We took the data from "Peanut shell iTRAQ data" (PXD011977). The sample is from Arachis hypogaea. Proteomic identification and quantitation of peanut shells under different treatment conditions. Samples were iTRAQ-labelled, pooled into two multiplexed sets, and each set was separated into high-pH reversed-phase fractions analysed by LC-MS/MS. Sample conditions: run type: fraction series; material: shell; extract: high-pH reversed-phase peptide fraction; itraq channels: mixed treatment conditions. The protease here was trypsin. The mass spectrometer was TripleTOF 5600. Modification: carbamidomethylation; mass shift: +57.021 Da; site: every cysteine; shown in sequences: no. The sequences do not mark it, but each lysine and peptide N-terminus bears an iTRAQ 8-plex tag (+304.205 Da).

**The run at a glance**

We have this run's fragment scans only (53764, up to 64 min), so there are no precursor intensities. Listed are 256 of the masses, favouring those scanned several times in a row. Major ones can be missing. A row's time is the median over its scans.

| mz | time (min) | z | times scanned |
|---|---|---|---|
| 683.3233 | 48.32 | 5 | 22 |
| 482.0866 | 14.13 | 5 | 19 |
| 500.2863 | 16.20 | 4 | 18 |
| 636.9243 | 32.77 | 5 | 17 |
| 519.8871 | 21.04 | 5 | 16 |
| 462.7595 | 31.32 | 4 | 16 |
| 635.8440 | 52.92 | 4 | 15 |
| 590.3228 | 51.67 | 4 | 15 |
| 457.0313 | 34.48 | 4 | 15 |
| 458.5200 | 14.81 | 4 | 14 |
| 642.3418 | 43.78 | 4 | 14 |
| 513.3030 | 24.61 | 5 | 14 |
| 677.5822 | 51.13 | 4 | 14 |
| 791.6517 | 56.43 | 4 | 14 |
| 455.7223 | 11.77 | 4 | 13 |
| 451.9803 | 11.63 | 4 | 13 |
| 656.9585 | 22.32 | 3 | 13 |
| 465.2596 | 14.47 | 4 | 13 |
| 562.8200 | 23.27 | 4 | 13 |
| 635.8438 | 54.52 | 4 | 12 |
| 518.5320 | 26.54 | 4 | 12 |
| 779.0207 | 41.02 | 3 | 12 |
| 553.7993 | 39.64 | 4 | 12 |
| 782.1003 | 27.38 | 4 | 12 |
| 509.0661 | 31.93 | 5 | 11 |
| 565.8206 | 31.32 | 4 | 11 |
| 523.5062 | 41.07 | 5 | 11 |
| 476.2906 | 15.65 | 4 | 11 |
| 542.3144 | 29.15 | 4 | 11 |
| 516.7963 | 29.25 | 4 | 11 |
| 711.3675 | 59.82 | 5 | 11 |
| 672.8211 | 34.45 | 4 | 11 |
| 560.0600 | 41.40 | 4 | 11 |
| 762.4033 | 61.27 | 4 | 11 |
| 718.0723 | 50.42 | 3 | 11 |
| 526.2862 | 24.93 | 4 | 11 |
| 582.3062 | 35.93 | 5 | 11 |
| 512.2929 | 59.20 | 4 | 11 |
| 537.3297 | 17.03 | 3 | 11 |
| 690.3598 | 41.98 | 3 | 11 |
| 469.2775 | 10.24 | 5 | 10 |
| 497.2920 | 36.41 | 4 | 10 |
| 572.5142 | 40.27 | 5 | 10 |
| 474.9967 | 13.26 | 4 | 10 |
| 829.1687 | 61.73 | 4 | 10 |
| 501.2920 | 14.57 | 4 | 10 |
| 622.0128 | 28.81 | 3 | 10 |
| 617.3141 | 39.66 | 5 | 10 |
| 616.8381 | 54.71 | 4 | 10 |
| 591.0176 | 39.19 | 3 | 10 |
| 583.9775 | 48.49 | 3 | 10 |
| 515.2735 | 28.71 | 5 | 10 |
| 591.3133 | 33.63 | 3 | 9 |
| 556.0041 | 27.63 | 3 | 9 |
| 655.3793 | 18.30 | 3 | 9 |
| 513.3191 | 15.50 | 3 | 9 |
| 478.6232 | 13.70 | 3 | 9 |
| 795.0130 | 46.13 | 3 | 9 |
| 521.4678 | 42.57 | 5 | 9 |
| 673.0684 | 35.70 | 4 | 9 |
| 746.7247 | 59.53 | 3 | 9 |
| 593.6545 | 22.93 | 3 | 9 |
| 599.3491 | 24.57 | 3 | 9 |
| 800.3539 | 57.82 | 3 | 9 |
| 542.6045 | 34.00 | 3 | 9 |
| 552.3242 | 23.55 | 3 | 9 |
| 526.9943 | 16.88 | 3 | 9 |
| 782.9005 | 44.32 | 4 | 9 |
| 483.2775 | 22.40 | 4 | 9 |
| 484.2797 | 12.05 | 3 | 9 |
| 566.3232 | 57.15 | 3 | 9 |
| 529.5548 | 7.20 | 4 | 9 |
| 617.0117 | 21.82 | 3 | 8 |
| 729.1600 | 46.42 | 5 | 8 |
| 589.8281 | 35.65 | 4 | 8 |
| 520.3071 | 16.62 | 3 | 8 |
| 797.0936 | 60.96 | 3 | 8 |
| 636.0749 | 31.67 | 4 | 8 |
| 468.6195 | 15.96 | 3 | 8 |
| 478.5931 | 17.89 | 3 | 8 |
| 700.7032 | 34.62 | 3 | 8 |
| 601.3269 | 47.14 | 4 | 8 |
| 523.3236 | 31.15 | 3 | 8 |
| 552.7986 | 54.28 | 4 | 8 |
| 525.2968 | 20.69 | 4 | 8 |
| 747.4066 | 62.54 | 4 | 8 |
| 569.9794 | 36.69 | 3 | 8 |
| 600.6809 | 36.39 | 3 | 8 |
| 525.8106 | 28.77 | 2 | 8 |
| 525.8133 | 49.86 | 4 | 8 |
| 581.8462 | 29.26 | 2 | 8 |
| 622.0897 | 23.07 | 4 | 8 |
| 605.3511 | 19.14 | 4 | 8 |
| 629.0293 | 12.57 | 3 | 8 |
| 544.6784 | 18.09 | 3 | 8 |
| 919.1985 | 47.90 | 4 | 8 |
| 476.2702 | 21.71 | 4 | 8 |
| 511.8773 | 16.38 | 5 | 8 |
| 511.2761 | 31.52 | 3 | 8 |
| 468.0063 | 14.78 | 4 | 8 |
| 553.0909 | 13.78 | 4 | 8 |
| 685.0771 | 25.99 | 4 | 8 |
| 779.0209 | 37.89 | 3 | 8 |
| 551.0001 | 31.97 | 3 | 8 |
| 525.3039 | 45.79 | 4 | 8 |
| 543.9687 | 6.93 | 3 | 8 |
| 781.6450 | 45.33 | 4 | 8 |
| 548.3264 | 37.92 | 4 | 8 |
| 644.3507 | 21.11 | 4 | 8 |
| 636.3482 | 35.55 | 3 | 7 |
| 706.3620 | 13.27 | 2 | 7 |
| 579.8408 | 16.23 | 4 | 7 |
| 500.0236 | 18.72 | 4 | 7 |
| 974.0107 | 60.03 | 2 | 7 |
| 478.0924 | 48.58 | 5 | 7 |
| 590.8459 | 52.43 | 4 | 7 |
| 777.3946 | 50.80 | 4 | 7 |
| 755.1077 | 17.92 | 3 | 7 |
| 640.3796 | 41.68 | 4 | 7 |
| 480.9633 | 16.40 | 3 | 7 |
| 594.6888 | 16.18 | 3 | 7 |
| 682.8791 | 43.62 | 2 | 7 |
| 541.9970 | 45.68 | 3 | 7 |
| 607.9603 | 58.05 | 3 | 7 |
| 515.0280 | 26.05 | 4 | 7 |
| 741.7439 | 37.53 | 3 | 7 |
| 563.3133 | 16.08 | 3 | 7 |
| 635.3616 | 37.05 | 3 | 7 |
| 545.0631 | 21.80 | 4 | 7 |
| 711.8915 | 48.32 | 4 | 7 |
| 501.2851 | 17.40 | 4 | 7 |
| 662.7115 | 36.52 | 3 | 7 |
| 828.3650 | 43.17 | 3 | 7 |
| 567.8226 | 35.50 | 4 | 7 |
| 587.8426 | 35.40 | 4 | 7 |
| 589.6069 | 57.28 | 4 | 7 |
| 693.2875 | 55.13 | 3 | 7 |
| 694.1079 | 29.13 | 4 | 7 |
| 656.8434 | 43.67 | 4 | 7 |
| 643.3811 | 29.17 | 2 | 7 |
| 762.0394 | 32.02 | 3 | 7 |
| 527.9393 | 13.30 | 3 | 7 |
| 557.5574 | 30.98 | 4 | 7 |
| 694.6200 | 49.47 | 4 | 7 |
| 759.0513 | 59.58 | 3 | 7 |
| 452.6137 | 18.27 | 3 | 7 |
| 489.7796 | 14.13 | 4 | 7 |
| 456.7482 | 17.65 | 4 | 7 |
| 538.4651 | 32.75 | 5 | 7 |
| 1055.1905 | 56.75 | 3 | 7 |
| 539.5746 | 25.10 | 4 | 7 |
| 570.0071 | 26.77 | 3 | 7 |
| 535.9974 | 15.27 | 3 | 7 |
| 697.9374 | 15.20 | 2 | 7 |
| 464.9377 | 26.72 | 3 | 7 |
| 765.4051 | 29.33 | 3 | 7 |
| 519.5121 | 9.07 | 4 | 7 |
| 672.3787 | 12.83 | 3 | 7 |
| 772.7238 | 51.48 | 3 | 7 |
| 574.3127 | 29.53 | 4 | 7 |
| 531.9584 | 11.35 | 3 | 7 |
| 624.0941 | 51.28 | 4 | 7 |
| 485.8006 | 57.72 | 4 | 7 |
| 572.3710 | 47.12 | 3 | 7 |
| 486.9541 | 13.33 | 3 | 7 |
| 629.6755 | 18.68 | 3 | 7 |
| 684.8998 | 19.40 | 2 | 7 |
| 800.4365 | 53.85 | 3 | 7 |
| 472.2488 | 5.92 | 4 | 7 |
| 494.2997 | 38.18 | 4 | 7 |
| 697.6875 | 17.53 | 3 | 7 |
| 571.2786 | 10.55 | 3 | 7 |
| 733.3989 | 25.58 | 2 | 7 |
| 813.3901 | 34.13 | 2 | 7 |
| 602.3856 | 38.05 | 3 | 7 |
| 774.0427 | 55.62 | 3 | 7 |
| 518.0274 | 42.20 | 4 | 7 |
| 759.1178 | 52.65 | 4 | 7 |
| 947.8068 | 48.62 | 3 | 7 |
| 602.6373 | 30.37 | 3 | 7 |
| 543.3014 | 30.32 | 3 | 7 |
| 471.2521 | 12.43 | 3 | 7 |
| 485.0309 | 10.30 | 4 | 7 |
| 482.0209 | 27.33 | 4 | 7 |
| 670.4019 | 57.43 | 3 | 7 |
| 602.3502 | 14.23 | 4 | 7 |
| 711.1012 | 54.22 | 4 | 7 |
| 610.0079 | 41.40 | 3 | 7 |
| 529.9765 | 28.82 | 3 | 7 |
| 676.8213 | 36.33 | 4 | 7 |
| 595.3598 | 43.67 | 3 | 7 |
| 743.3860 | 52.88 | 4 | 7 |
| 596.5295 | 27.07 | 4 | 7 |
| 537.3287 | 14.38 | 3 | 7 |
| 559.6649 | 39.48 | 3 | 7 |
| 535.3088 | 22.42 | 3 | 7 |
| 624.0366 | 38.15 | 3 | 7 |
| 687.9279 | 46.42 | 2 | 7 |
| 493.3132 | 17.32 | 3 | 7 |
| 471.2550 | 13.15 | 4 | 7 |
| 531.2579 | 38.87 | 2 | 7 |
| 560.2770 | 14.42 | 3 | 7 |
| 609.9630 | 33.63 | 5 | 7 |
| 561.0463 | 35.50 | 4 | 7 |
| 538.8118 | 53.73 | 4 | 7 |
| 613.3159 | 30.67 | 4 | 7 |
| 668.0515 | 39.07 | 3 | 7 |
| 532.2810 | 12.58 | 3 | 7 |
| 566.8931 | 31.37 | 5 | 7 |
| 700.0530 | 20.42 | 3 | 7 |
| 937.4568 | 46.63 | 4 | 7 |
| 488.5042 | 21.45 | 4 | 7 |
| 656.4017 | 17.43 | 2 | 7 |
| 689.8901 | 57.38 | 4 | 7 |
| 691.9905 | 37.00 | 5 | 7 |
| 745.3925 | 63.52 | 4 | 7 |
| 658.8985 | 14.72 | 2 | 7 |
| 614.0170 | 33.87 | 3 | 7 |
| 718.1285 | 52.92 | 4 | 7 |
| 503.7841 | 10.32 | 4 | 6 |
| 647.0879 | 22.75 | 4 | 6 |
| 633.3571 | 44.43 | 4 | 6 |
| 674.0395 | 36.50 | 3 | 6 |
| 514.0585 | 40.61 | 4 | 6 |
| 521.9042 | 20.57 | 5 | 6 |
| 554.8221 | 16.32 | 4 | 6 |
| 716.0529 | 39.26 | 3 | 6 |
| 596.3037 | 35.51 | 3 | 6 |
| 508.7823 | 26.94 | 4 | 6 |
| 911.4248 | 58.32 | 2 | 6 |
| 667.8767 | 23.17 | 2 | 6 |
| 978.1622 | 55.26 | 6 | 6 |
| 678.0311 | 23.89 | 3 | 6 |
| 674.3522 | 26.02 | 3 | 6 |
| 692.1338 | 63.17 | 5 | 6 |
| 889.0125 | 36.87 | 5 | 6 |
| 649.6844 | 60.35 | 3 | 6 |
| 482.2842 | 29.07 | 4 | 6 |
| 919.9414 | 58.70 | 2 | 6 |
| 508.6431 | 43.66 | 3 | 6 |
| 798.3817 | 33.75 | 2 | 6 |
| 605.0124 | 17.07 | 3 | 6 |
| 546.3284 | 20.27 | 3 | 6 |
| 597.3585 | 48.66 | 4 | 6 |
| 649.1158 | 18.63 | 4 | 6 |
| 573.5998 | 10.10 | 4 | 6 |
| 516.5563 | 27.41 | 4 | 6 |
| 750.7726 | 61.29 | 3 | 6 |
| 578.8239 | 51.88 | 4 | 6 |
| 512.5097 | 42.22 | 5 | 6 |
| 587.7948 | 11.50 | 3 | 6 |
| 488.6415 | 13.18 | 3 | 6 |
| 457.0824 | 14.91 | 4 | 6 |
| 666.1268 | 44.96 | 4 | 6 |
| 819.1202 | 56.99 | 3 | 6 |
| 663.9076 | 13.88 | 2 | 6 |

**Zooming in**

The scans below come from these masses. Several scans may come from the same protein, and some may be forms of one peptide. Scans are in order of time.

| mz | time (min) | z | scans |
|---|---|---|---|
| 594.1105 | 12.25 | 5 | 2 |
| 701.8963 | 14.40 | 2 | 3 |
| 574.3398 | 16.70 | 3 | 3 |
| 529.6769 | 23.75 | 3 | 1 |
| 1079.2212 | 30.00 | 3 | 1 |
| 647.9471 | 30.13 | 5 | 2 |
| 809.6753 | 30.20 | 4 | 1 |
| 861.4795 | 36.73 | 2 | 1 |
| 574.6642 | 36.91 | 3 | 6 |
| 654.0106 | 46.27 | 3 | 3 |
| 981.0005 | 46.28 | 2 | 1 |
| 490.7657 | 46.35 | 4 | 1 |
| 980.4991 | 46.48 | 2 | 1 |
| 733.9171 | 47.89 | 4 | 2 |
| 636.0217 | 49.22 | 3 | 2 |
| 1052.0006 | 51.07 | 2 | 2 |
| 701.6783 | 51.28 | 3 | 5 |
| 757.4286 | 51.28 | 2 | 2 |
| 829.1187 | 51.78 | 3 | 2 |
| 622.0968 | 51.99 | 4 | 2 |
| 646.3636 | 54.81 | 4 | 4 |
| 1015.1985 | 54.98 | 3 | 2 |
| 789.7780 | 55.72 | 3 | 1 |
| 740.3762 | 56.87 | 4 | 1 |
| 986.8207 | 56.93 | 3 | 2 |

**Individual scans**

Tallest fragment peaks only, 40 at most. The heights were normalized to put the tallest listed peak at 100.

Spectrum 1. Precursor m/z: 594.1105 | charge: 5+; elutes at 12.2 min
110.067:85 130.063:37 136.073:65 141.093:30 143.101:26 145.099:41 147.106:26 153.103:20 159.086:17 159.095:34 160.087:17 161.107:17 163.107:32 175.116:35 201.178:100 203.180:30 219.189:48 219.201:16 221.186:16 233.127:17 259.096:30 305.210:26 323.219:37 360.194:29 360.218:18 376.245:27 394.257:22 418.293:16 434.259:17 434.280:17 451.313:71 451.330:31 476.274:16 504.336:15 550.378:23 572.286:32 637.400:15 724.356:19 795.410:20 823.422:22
Top hit: GLSSWNCMIGGFAM[Oxidation]HGKGK (prob. 25%) or GLSSWNCM[Oxidation]IGGFAMHGKGK (prob. 15%) or RAAASLSSHYCVRLSSSAAVRPCR (prob. 10%)
Source protein: DYW domain-containing protein (Ahy_B08g089321, A0A444XXA1), if the peptide is right
Marked peaks for the first candidate: 451.313 y1 | 159.095 immonium W | 305.210 intact tag

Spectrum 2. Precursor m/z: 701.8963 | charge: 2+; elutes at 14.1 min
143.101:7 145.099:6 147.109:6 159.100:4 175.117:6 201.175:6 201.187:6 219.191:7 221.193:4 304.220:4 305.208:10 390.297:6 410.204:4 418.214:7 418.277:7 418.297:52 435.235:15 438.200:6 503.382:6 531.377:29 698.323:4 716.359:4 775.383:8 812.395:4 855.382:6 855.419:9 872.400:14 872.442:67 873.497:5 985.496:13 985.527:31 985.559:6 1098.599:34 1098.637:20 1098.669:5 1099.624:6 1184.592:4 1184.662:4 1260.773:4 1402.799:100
Top hit: IIPPNEPYR (prob. 99%)
Source protein: a variant or close relative of phosphoenolpyruvate carboxylase (Ahy_A07g037253, A0A445CI83)
Marked peaks: 175.117 y1 | 435.235 y3 | 775.383 y6 | 872.442 y7 | 985.496 y8 | 418.297 b1 | 531.377 b2 | 418.214 y3-NH3 | 390.297 a1 | 503.382 a2 | 1402.799 precursor | 438.200 int. PPNE

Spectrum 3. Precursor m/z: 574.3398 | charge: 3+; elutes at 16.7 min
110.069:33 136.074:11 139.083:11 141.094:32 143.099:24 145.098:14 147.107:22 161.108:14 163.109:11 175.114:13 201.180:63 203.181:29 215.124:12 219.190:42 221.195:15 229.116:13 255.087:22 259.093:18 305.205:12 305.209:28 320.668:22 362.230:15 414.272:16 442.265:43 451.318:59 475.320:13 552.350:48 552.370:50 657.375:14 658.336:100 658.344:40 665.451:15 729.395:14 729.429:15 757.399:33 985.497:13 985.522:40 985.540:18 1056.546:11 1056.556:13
Top hit: HTDVLDAITK (prob. 99%)
Source protein: a variant or close relative of phosphoenolpyruvate carboxylase (Ahy_A07g037253, A0A445CI83)
Marked peaks: 451.318 y1 | 552.370 y2 | 665.451 y3 | 442.265 b1 | 658.344 b3 | 757.399 b4 | 985.522 b6 | 1056.556 b7 | 320.668 b3-H2O++ | 414.272 a1 | 110.069 immonium H | 305.209 intact tag

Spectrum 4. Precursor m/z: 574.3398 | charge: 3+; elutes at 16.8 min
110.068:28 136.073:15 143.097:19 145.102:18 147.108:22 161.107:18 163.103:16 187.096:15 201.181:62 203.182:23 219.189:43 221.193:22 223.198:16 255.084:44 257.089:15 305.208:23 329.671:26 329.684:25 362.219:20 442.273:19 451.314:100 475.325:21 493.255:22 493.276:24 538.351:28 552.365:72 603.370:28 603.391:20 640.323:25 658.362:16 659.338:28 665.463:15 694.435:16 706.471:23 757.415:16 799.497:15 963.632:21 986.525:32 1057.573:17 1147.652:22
Same precursor as scan 3 and at about the same time. Recurring here: that scan's b1, b4, y1 and y2.
Top hit: HTDVLDAITK (prob. 99%)
Source protein: a variant or close relative of phosphoenolpyruvate carboxylase (Ahy_A07g037253, A0A445CI83)
Marked peaks: 451.314 y1 | 552.365 y2 | 442.273 b1 | 329.671 b3++ | 757.415 b4 | 493.276 b6++ | 640.323 b3-H2O | 110.068 immonium H

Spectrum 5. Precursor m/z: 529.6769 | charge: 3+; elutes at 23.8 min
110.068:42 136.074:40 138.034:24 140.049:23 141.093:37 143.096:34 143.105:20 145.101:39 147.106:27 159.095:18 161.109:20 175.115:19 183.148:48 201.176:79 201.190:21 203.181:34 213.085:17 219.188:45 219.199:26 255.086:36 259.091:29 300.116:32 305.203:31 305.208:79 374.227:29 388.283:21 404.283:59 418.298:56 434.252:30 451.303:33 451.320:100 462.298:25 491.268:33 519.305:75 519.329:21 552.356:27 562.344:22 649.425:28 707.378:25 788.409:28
Top hit: LLLQVAGHK (prob. 85%)
Source protein: phosphoenolpyruvate carboxylase (Ahy_A07g037253, A0A445CI83)
Marked peaks: 451.320 y1 | 418.298 b1

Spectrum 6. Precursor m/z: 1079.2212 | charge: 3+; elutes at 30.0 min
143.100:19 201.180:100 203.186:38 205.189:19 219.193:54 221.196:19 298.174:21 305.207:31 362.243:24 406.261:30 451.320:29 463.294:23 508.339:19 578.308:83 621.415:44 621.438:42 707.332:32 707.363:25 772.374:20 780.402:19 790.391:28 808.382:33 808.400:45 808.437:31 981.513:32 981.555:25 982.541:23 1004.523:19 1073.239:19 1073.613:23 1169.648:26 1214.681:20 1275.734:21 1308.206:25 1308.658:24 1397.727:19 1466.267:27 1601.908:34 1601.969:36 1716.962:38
Top hit: TGDETPVTISVDDGIRPNASVADLGK (prob. 90%)
Source protein: acetyl-CoA C-acyltransferase (PKT, A0A0R4UXQ1)
Marked peaks: 451.320 y1 | 508.339 y2 | 621.415 y3 | 1275.734 y10 | 1601.908 y13 | 1716.962 y14 | 1214.681 y21++ | 406.261 b1 | 578.308 b3 | 707.363 b4 | 808.400 b5 | 1004.523 b7 | 790.391 b5-H2O | 780.402 a5 | 1073.239 precursor-H2O+++

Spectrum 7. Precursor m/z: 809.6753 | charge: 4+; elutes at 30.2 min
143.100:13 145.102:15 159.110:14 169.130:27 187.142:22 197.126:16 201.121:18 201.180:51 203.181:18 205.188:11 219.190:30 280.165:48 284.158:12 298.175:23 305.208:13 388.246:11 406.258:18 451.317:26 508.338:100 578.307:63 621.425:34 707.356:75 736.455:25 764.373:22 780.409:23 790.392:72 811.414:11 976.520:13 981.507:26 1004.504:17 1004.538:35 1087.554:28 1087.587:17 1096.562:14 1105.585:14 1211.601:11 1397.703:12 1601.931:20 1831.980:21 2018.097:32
Same neutral mass as scan 6, at another charge and at about the same time. Recurring here: scan 6's b1, b3, b4, b7, y1, y2, y3 and y13.
Top hit: TGDETPVTISVDDGIRPNASVADLGK (prob. 90%)
Source protein: acetyl-CoA C-acyltransferase (PKT, A0A0R4UXQ1)
Marked peaks: 451.317 y1 | 508.338 y2 | 621.425 y3 | 736.455 y4 | 1601.931 y13 | 1831.980 y15 | 2018.097 y17 | 406.258 b1 | 578.307 b3 | 707.356 b4 | 1004.504 b7 | 1105.585 b8 | 790.392 b5-H2O | 1087.554 b8-H2O | 976.520 a7 | 280.165 int. TPV-H2O | 298.175 int. TPV

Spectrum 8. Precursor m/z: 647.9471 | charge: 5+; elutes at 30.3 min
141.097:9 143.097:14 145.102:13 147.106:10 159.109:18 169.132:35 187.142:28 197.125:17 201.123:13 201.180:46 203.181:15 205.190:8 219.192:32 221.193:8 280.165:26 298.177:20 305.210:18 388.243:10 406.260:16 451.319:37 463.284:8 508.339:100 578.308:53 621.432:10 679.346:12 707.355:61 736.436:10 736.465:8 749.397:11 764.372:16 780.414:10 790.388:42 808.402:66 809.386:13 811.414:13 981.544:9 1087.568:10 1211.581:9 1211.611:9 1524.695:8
The same neutral mass as scan 7, in a different charge state and at about the same time. Shared peaks include that scan's b1, b3, b4, y1, y2, y3 and y4.
Top hit: TGDETPVTISVDDGIRPNASVADLGK (prob. 90%)
Source protein: acetyl-CoA C-acyltransferase (PKT, A0A0R4UXQ1)
Marked peaks: 451.319 y1 | 508.339 y2 | 621.432 y3 | 736.465 y4 | 406.260 b1 | 463.284 b2 | 578.308 b3 | 707.355 b4 | 808.402 b5 | 790.388 b5-H2O | 1087.568 b8-H2O | 201.123 int. VT | 280.165 int. TPV-H2O | 298.177 int. TPV

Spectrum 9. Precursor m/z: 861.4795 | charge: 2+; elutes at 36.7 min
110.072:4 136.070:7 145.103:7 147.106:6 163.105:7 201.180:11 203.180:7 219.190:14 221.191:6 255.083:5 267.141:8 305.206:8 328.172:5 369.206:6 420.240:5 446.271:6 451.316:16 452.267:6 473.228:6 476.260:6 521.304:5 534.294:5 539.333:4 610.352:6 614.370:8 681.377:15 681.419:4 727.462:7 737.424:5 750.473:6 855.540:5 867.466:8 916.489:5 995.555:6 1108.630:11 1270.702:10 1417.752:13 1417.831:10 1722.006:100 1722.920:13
Top hit: FSAAWQLYK (prob. 99%)
Source protein: phosphoenolpyruvate carboxylase (Ahy_A07g037253, A0A445CI83)
Marked peaks: 451.316 y1 | 614.370 y2 | 727.462 y3 | 855.540 y4 | 521.304 y5++ | 1270.702 y8 | 610.352 b3 | 681.377 b4 | 867.466 b5 | 1108.630 b7

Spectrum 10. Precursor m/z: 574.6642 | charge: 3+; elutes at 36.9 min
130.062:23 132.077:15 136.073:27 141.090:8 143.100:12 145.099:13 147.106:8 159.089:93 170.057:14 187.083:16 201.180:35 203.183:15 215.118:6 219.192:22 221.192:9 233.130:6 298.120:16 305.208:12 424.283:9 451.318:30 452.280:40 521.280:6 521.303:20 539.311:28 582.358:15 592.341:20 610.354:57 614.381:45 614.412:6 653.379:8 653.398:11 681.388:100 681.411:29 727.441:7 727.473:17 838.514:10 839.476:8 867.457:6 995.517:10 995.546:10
The same neutral mass as scan 9, in a different charge state and at about the same time. Recurring here: that scan's b3, b4, b5, y1, y2, y3 and y5++.
Top hit: FSAAWQLYK (prob. 99%)
Source protein: phosphoenolpyruvate carboxylase (Ahy_A07g037253, A0A445CI83)
Marked peaks: 451.318 y1 | 614.381 y2 | 727.473 y3 | 521.303 y5++ | 592.341 y7++ | 452.280 b1 | 539.311 b2 | 610.354 b3 | 681.388 b4 | 867.457 b5 | 995.517 b6 | 424.283 a1 | 582.358 a3 | 839.476 a5 | 136.073 immonium Y | 159.089 immonium W

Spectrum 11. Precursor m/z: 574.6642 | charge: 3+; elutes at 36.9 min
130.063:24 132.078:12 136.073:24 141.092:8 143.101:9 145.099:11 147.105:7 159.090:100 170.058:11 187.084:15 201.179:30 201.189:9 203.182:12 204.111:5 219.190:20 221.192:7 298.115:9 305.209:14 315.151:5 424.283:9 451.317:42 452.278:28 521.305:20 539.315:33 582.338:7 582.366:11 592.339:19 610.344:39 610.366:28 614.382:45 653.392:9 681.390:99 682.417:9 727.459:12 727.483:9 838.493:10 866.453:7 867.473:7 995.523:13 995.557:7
Same precursor as scan 10 and at about the same time. Recurring here: scan 10's b4, b5, b6, y1, y2, y3, y5++ and y7++.
Top hit: FSAAWQLYK (prob. 99%)
Source protein: phosphoenolpyruvate carboxylase (Ahy_A07g037253, A0A445CI83)
Marked peaks: 451.317 y1 | 614.382 y2 | 727.459 y3 | 521.305 y5++ | 592.339 y7++ | 452.278 b1 | 539.315 b2 | 610.344 b3 | 681.390 b4 | 867.473 b5 | 995.523 b6 | 838.493 y4-NH3 | 424.283 a1 | 582.366 a3 | 653.392 a4 | 136.073 immonium Y | 159.090 immonium W

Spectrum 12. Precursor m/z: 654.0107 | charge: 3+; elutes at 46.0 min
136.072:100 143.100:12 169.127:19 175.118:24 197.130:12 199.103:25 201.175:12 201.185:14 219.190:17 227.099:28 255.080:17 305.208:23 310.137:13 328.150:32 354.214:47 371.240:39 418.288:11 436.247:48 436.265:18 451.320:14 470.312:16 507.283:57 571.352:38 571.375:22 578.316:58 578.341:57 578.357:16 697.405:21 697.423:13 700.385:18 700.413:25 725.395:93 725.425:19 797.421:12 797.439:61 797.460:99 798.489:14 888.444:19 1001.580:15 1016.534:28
Top hit: MAAFYAGFPETVPVR (prob. 99%)
Source protein: acetyl-CoA C-acyltransferase (PKT, A0A0R4UXQ1)
Marked peaks: 175.118 y1 | 371.240 y3 | 470.312 y4 | 571.352 y5 | 700.413 y6 | 797.460 y7 | 436.247 b1 | 507.283 b2 | 725.395 b4 | 888.444 b5 | 1016.534 b7 | 354.214 y3-NH3 | 697.405 a4 | 197.130 int. VP | 310.137 int. PET-H2O | 328.150 int. PET

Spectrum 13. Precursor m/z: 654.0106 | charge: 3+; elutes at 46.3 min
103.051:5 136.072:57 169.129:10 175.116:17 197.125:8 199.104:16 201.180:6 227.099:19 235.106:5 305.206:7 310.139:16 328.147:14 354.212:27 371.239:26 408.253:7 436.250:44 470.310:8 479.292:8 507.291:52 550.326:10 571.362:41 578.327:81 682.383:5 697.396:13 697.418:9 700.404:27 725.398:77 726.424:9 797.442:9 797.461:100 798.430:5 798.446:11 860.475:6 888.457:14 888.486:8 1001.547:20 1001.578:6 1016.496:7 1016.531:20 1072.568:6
The same precursor as scan 12 and at about the same time. Shared peaks include scan 12's b5, b7, y1, y3, y4, y5, y6 and y7.
Top hit: MAAFYAGFPETVPVR (prob. 99%)
Source protein: acetyl-CoA C-acyltransferase (PKT, A0A0R4UXQ1)
Marked peaks: 175.116 y1 | 371.239 y3 | 470.310 y4 | 571.362 y5 | 700.404 y6 | 797.461 y7 | 1001.547 y9 | 1072.568 y10 | 436.250 b1 | 507.291 b2 | 578.327 b3 | 725.398 b4 | 888.457 b5 | 1016.531 b7 | 354.212 y3-NH3 | 682.383 y6-H2O | 408.253 a1 | 479.292 a2 | 550.326 a3 | 235.106 int. YA

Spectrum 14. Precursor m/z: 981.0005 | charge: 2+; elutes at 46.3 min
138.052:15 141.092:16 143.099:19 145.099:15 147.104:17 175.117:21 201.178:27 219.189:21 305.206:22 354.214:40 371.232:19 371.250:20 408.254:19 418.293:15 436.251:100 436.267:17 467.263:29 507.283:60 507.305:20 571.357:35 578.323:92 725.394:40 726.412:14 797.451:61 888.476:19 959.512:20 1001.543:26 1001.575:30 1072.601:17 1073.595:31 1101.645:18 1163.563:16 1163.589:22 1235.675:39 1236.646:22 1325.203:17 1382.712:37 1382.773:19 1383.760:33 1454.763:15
Top hit: MAAFYAGFPETVPVR isolated at M+1 (prob. 90%)
Source protein: acetyl-CoA C-acyltransferase (PKT, A0A0R4UXQ1)
Marked peaks: 175.117 y1 | 571.357 y5 | 797.451 y7 | 1001.543 y9 | 1382.712 y12 | 436.251 b1 | 507.283 b2 | 578.323 b3 | 725.394 b4 | 888.476 b5 | 959.512 b6 | 1163.589 b8 | 354.214 y3-NH3 | 408.254 a1

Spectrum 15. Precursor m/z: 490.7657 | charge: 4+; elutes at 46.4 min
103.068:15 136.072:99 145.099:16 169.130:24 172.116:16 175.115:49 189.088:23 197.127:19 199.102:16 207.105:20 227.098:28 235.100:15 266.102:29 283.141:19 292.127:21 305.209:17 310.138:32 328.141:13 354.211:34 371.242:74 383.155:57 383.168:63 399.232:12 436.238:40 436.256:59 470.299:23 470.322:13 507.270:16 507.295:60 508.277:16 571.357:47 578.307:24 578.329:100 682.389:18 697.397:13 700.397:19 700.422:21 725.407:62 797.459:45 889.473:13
The same neutral mass as scan 12, in a different charge state and at about the same time. Recurring here: scan 12's b1, b2, b4, y3, y5, y6 and y7.
Top hit: MAAFYAGFPETVPVR (prob. 99%)
Source protein: acetyl-CoA C-acyltransferase (PKT, A0A0R4UXQ1)
Marked peaks: 371.242 y3 | 470.299 y4 | 571.357 y5 | 700.397 y6 | 797.459 y7 | 399.232 y7++ | 436.256 b1 | 507.295 b2 | 578.329 b3 | 725.407 b4 | 354.211 y3-NH3 | 682.389 y6-H2O

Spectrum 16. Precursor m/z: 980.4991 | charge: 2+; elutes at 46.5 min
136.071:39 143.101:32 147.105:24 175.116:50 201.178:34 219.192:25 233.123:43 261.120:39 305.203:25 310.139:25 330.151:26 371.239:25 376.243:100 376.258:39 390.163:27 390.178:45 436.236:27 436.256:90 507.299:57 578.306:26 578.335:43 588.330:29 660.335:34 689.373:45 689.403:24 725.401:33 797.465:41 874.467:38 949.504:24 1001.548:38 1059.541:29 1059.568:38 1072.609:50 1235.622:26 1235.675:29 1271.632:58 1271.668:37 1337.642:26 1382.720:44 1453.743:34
Same neutral mass as scan 13, at another charge and at about the same time. Shared peaks include that scan's b1, b2, b3, b4, y1, y3, y7 and y9.
Top hit: MAAFYAGFPETVPVR (prob. 99%)
Source protein: acetyl-CoA C-acyltransferase (PKT, A0A0R4UXQ1)
Marked peaks: 175.116 y1 | 371.239 y3 | 797.465 y7 | 1001.548 y9 | 1235.622 y11 | 1382.720 y12 | 1453.743 y13 | 436.256 b1 | 507.299 b2 | 578.335 b3 | 725.401 b4

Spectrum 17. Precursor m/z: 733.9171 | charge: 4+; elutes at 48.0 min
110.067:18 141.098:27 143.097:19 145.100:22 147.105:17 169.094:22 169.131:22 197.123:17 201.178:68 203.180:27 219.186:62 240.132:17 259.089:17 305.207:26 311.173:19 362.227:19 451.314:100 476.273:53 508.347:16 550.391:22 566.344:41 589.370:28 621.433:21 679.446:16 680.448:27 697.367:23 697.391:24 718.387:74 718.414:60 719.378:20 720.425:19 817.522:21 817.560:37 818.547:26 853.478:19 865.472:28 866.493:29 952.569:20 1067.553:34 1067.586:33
Top hit: SFSAVGVDPAIMGVGPAAAIPVAVK (prob. 90%)
Source protein: acetyl-CoA C-acyltransferase (PKT, A0A0R4UXQ1)
Marked peaks: 451.314 y1 | 550.391 y2 | 621.433 y3 | 817.560 y5 | 697.391 b4 | 853.478 b6 | 1067.553 b8 | 311.173 int. GVGP

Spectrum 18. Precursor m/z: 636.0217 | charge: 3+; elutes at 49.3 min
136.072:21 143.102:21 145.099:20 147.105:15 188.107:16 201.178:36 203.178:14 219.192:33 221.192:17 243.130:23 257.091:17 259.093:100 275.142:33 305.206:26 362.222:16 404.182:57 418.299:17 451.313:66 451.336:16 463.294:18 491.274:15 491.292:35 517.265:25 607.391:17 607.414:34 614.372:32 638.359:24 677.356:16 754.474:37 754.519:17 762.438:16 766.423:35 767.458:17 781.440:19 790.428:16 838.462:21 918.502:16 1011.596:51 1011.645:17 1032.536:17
Top hit: WEGLQNFLYK (prob. 99%)
Source protein: Carboxypeptidase (Ahy_A03g016980, A0A445E4U9)
Marked peaks: 451.313 y1 | 614.372 y2 | 491.292 b1 | 677.356 b3 | 790.428 b4 | 918.502 b5 | 1032.536 b6 | 463.294 a1 | 762.438 a4

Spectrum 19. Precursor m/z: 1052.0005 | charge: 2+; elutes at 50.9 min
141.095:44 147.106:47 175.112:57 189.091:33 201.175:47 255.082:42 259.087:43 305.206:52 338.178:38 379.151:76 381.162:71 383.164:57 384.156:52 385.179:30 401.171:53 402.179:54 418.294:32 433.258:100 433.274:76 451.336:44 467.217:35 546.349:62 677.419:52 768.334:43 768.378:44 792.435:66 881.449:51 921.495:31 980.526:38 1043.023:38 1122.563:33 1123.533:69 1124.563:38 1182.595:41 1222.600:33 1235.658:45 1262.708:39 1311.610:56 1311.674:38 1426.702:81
Top hit: QLMDEMAVIATEEYR (prob. 99%)
Source protein: phosphoenolpyruvate carboxylase (Ahy_A07g037253, A0A445CI83)
Marked peaks: 338.178 y2 | 467.217 y3 | 768.334 y6 | 881.449 y7 | 1182.595 y10 | 1311.610 y11 | 433.274 b1 | 546.349 b2 | 792.435 b4 | 1123.533 b7 | 1222.600 b8 | 1043.023 precursor-H2O++

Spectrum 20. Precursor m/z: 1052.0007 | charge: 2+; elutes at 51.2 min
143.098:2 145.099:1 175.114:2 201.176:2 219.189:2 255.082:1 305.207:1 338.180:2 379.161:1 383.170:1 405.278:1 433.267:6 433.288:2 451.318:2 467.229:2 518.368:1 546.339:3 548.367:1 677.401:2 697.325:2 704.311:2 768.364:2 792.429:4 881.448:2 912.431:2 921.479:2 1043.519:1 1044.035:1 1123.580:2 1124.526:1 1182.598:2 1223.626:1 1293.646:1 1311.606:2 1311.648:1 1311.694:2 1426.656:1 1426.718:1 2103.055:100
Same precursor as scan 19 and at about the same time. The peaks in common include scan 19's b1, b4, y2, y7, y10 and y11.
Top hit: QLMDEMAVIATEEYR (prob. 99%)
Source protein: phosphoenolpyruvate carboxylase (Ahy_A07g037253, A0A445CI83)
Marked peaks: 338.180 y2 | 467.229 y3 | 697.325 y5 | 768.364 y6 | 881.448 y7 | 1182.598 y10 | 1311.606 y11 | 1426.656 y12 | 433.267 b1 | 677.401 b3 | 792.429 b4 | 921.479 b5 | 1293.646 y11-H2O | 405.278 a1 | 518.368 a2 | 1043.519 precursor-NH3++ | 2103.055 precursor

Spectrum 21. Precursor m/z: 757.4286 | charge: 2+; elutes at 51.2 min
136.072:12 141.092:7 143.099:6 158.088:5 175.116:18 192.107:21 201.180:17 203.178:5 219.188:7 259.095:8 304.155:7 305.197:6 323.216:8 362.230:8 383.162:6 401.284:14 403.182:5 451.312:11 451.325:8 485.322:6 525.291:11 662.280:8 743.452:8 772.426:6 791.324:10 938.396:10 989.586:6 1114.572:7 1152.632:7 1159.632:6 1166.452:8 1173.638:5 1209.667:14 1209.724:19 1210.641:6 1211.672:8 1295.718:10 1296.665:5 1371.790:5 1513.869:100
Top hit: GYFVLNDILR (prob. 99%)
Source protein: G3BP-like protein (Ahy_B09g095673, A0A444XFL7)
Marked peaks: 175.116 y1 | 401.284 y3 | 743.452 y6 | 989.586 y8 | 1152.632 y9 | 362.230 b1 | 525.291 b2 | 158.088 y1-NH3 | 1209.667 b8-NH3

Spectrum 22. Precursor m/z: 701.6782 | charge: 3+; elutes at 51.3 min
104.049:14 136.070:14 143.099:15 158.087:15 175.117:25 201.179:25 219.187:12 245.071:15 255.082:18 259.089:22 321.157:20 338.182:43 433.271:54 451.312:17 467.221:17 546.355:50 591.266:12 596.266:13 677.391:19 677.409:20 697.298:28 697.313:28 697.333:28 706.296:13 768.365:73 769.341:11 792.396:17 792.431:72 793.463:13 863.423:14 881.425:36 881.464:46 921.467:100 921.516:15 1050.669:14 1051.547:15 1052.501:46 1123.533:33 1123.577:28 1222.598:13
The same neutral mass as scan 20, in a different charge state and at about the same time. The peaks in common include scan 20's b1, b3, b4, b5, y2, y3, y5 and y6.
Top hit: QLMDEMAVIATEEYR (prob. 99%)
Source protein: phosphoenolpyruvate carboxylase (Ahy_A07g037253, A0A445CI83)
Marked peaks: 175.117 y1 | 338.182 y2 | 467.221 y3 | 596.266 y4 | 697.313 y5 | 768.365 y6 | 881.425 y7 | 1051.547 y9 | 433.271 b1 | 546.355 b2 | 677.391 b3 | 792.431 b4 | 921.467 b5 | 1052.501 b6 | 1123.533 b7 | 1222.598 b8 | 321.157 y2-NH3 | 863.423 y7-H2O | 259.089 int. EE

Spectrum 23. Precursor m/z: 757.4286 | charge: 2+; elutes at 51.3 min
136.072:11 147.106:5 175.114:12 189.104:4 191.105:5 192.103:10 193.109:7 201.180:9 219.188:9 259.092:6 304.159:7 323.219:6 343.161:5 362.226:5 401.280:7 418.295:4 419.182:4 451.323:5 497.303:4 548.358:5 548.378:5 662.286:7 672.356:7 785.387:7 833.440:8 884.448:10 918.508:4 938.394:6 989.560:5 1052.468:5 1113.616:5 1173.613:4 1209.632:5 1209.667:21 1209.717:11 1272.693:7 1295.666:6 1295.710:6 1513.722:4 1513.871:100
Top hit: GYFVLNDILR (prob. 70%) or GIFTQDFILR (prob. 5%)
Another sequence also explains some of the peaks.
Source protein: G3BP-like protein (Ahy_B09g095673, A0A444XFL7), if the peptide is right
Marked peaks for the first candidate: 401.280 y3 | 989.560 y8 | 672.356 b3 | 1209.632 b8-NH3 | 497.303 a2 | 1513.871 precursor

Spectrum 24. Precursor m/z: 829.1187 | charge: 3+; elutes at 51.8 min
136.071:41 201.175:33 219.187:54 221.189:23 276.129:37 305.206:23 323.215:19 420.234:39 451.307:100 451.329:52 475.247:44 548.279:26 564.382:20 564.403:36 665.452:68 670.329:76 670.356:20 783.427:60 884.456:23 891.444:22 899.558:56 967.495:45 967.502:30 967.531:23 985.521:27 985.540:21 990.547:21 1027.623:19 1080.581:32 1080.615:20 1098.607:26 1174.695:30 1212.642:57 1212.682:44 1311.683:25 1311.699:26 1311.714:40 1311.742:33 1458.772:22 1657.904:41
Top hit: DSYITTLNVFQAYTLK (prob. 99%)
Source protein: phosphoenolpyruvate carboxylase (Ahy_A07g037253, A0A445CI83)
Marked peaks: 564.403 y2 | 665.452 y3 | 899.558 y5 | 1027.623 y6 | 1174.695 y7 | 420.234 b1 | 670.329 b3 | 783.427 b4 | 884.456 b5 | 985.521 b6 | 1098.607 b7 | 1212.642 b8 | 1311.714 b9 | 1458.772 b10 | 1657.904 b12 | 967.502 b6-H2O | 1080.581 b7-H2O

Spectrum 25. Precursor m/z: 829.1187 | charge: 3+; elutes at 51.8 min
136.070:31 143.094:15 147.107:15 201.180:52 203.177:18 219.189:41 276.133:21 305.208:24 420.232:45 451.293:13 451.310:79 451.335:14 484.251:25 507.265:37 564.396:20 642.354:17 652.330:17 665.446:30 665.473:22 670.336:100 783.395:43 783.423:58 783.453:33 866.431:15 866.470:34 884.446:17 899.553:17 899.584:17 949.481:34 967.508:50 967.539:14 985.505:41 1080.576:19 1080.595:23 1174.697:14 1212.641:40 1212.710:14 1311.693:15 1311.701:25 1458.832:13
The same precursor as scan 24 and at about the same time. The peaks in common include scan 24's b5, b6, b8, b9, y2, y3, y5 and y7.
Top hit: DSYITTLNVFQAYTLK (prob. 99%)
Source protein: phosphoenolpyruvate carboxylase (Ahy_A07g037253, A0A445CI83)
Marked peaks: 451.310 y1 | 564.396 y2 | 665.446 y3 | 899.553 y5 | 1174.697 y7 | 420.232 b1 | 507.265 b2 | 670.336 b3 | 783.423 b4 | 884.446 b5 | 985.505 b6 | 1212.641 b8 | 1311.701 b9 | 652.330 b3-H2O | 866.470 b5-H2O | 967.508 b6-H2O | 1080.595 b7-H2O | 276.133 int. FQ | 305.208 intact tag

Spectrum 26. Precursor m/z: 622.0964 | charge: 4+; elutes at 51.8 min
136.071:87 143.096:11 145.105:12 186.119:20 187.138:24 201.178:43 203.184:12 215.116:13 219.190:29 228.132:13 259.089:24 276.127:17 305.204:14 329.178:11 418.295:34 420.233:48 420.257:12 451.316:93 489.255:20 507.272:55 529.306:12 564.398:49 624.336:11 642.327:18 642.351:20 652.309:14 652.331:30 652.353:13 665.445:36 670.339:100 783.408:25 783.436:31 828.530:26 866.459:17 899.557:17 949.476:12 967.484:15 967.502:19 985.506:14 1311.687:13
Same neutral mass as scan 24, at another charge and at about the same time. Recurring here: scan 24's b1, b3, b4, b6, b9, y2, y3 and y5.
Top hit: DSYITTLNVFQAYTLK (prob. 99%)
Source protein: phosphoenolpyruvate carboxylase (Ahy_A07g037253, A0A445CI83)
Marked peaks: 451.316 y1 | 564.398 y2 | 665.445 y3 | 899.557 y5 | 420.233 b1 | 507.272 b2 | 670.339 b3 | 783.408 b4 | 985.506 b6 | 1311.687 b9 | 489.255 b2-H2O | 652.331 b3-H2O | 866.459 b5-H2O | 967.502 b6-H2O | 642.351 a3 | 228.132 int. LN | 329.178 int. TLN

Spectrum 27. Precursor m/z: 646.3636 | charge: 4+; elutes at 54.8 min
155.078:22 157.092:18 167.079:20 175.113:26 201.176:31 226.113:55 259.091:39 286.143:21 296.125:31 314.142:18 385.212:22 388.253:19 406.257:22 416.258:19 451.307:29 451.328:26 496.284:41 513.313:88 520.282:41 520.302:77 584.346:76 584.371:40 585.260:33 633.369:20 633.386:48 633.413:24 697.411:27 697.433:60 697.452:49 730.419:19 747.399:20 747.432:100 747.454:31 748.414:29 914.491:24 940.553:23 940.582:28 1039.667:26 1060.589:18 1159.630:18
Top hit: TNLNPSEVGDIVVGSVLAPGALR (prob. 90%)
Source protein: acetyl-CoA C-acyltransferase (PKT, A0A0R4UXQ1)
Marked peaks: 416.258 y4 | 513.313 y5 | 584.346 y6 | 697.433 y7 | 940.553 y10 | 406.257 b1 | 520.302 b2 | 633.386 b3 | 747.432 b4 | 1159.630 b8 | 496.284 y5-NH3 | 914.491 b6-NH3

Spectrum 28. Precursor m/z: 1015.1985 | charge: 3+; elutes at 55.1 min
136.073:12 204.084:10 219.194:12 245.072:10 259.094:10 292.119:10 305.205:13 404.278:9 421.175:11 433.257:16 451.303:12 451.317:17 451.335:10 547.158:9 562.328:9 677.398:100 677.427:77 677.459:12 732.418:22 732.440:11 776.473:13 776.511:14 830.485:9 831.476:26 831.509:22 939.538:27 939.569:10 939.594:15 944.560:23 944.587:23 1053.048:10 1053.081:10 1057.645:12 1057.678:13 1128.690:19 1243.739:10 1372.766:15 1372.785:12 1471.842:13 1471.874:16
Top hit: QEGLVLLADEVYQENVYVPEK (prob. 99%)
Source protein: alanine transaminase (Ahy_A02g009562, A0A445EHH3)
Marked peaks: 451.317 y1 | 677.427 y3 | 776.473 y4 | 939.538 y5 | 732.418 b4 | 831.476 b5 | 944.560 b6 | 1057.645 b7 | 1128.690 b8 | 1243.739 b9 | 1372.766 b10 | 1471.842 b11 | 136.073 immonium Y

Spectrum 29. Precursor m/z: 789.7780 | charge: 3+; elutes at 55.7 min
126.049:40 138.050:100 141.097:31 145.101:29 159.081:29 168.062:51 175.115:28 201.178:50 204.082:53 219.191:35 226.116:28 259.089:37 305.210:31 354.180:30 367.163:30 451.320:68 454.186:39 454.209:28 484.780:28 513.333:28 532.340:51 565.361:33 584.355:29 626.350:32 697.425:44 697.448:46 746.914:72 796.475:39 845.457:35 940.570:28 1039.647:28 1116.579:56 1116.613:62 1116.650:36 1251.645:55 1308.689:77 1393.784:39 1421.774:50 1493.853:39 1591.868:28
Compared with scan 27, this peptide measures about 215.11 Da lighter. The peaks in common include scan 27's y6, y7 and y10.
Top hit: LNPSEVGDIVVGSVLAPGALR (prob. 90%)
Source protein: acetyl-CoA C-acyltransferase (PKT, A0A0R4UXQ1)
Marked peaks: 584.355 y6 | 697.425 y7 | 940.570 y10 | 532.340 b2 | 845.457 b5 | 1116.579 b8 | 305.210 intact tag

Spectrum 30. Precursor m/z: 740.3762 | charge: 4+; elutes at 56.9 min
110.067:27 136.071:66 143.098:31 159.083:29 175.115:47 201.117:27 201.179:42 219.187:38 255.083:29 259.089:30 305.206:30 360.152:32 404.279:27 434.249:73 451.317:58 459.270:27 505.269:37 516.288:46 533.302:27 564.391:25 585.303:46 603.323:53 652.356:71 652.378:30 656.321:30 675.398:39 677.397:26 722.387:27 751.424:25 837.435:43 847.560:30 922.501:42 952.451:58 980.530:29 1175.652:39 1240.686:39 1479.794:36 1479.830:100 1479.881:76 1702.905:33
Top hit: EAFVGNLDQNSLLSTLDSFSGGGIGR (prob. 90%)
Source protein: CpSecY (Ahy_B03g066378, A0A445A3X9)
Marked peaks: 459.270 y5 | 516.288 y6 | 603.323 y7 | 837.435 y9 | 952.451 y10 | 1479.794 y15 | 434.249 b1 | 652.356 b3 | 751.424 b4 | 922.501 b6 | 585.303 y7-H2O

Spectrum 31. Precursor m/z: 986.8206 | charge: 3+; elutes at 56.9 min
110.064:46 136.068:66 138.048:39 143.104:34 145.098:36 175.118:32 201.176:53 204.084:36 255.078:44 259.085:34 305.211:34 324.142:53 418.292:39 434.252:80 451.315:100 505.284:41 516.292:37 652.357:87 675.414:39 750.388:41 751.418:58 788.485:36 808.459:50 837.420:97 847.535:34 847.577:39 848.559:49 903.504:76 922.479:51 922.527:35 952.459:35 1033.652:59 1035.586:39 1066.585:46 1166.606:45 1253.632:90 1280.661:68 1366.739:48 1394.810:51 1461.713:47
Same neutral mass as scan 30, at another charge and at about the same time. Shared peaks include scan 30's b1, b3, b4, b6, y6, y9 and y10.
Top hit: EAFVGNLDQNSLLSTLDSFSGGGIGR (prob. 99%)
Source protein: CpSecY (Ahy_B03g066378, A0A445A3X9)
Marked peaks: 175.118 y1 | 516.292 y6 | 750.388 y8 | 837.420 y9 | 952.459 y10 | 1253.632 y13 | 434.252 b1 | 505.284 b2 | 652.357 b3 | 751.418 b4 | 808.459 b5 | 922.479 b6 | 1035.586 b7 | 1461.713 b11-H2O | 305.211 intact tag

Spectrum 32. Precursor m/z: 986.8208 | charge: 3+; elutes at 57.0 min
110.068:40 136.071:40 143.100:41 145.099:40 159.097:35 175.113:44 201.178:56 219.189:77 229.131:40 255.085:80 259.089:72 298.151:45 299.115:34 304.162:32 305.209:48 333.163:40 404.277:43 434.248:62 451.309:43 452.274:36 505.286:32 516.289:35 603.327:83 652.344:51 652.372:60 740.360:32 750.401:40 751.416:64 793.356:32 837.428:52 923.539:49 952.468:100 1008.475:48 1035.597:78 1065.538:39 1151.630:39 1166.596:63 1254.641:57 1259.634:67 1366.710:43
Same precursor as scan 31 and at about the same time. The peaks in common include that scan's b2, b3, b4, b7, y6, y8, y9 and y10.
Top hit: EAFVGNLDQNSLLSTLDSFSGGGIGR (prob. 90%)
Source protein: CpSecY (Ahy_B03g066378, A0A445A3X9)
Marked peaks: 516.289 y6 | 603.327 y7 | 750.401 y8 | 837.428 y9 | 952.468 y10 | 1065.538 y11 | 1166.596 y12 | 1366.710 y14 | 434.248 b1 | 505.286 b2 | 652.372 b3 | 751.416 b4 | 1035.597 b7 | 1254.641 y25-NH3++

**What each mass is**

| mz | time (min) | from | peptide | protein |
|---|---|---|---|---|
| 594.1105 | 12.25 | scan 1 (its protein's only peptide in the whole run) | GLSSWNCMIGGFAM[Oxidation]HGKGK (only a guess) | DYW domain-containing protein (A0A444XXA1), if the peptide is right (rests on one peptide) |
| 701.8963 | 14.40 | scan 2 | IIPPNEPYR | a variant or close relative of phosphoenolpyruvate carboxylase (A0A445CI83) |
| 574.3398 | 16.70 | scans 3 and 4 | HTDVLDAITK | a variant or close relative of phosphoenolpyruvate carboxylase (A0A445CI83) |
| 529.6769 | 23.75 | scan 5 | LLLQVAGHK | phosphoenolpyruvate carboxylase (A0A445CI83) |
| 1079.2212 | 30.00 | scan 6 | TGDETPVTISVDDGIRPNASVADLGK | PKT |
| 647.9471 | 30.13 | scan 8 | TGDETPVTISVDDGIRPNASVADLGK | PKT |
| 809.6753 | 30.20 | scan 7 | TGDETPVTISVDDGIRPNASVADLGK | PKT |
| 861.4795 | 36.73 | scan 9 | FSAAWQLYK | phosphoenolpyruvate carboxylase (A0A445CI83) |
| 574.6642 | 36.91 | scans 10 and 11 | FSAAWQLYK | phosphoenolpyruvate carboxylase (A0A445CI83) |
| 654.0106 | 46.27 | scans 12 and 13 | MAAFYAGFPETVPVR | PKT |
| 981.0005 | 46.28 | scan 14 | MAAFYAGFPETVPVR isolated at M+1 | PKT |
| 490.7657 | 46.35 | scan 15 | MAAFYAGFPETVPVR | PKT |
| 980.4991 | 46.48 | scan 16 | MAAFYAGFPETVPVR | PKT |
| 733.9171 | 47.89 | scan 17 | SFSAVGVDPAIMGVGPAAAIPVAVK | PKT |
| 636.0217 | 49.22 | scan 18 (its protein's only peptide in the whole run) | WEGLQNFLYK | Carboxypeptidase (A0A445E4U9) (rests on one peptide) |
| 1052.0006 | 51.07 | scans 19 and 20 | QLMDEMAVIATEEYR | phosphoenolpyruvate carboxylase (A0A445CI83) |
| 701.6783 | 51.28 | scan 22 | QLMDEMAVIATEEYR | phosphoenolpyruvate carboxylase (A0A445CI83) |
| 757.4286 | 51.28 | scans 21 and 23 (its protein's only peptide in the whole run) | GYFVLNDILR | G3BP-like protein (A0A444XFL7) (rests on one peptide) |
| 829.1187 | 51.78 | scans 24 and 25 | DSYITTLNVFQAYTLK | phosphoenolpyruvate carboxylase (A0A445CI83) |
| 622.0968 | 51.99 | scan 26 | DSYITTLNVFQAYTLK | phosphoenolpyruvate carboxylase (A0A445CI83) |
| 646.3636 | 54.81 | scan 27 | TNLNPSEVGDIVVGSVLAPGALR | PKT |
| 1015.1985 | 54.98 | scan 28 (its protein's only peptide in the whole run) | QEGLVLLADEVYQENVYVPEK | alanine transaminase (A0A445EHH3) (rests on one peptide) |
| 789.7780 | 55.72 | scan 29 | LNPSEVGDIVVGSVLAPGALR | PKT |
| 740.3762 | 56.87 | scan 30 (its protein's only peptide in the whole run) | EAFVGNLDQNSLLSTLDSFSGGGIGR | CpSecY (A0A445A3X9) (rests on one peptide) |
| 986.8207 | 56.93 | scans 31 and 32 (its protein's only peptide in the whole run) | EAFVGNLDQNSLLSTLDSFSGGGIGR | CpSecY (A0A445A3X9) (rests on one peptide) |

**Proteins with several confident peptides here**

- Scans 2, 3, 4, 5, 9, 10, 11, 19, 20, 22, 24, 25 and 26: 6 peptides of phosphoenolpyruvate carboxylase (Ahy_A07g037253, A0A445CI83) or of its close relatives.
- Scans 6, 7, 8, 12, 13, 14, 15, 16, 17, 27 and 29: 5 peptides of acetyl-CoA C-acyltransferase (PKT, A0A0R4UXQ1). These scans cover residues 91-113, 119-133, 251-276 and 323-347 of its 463 residues.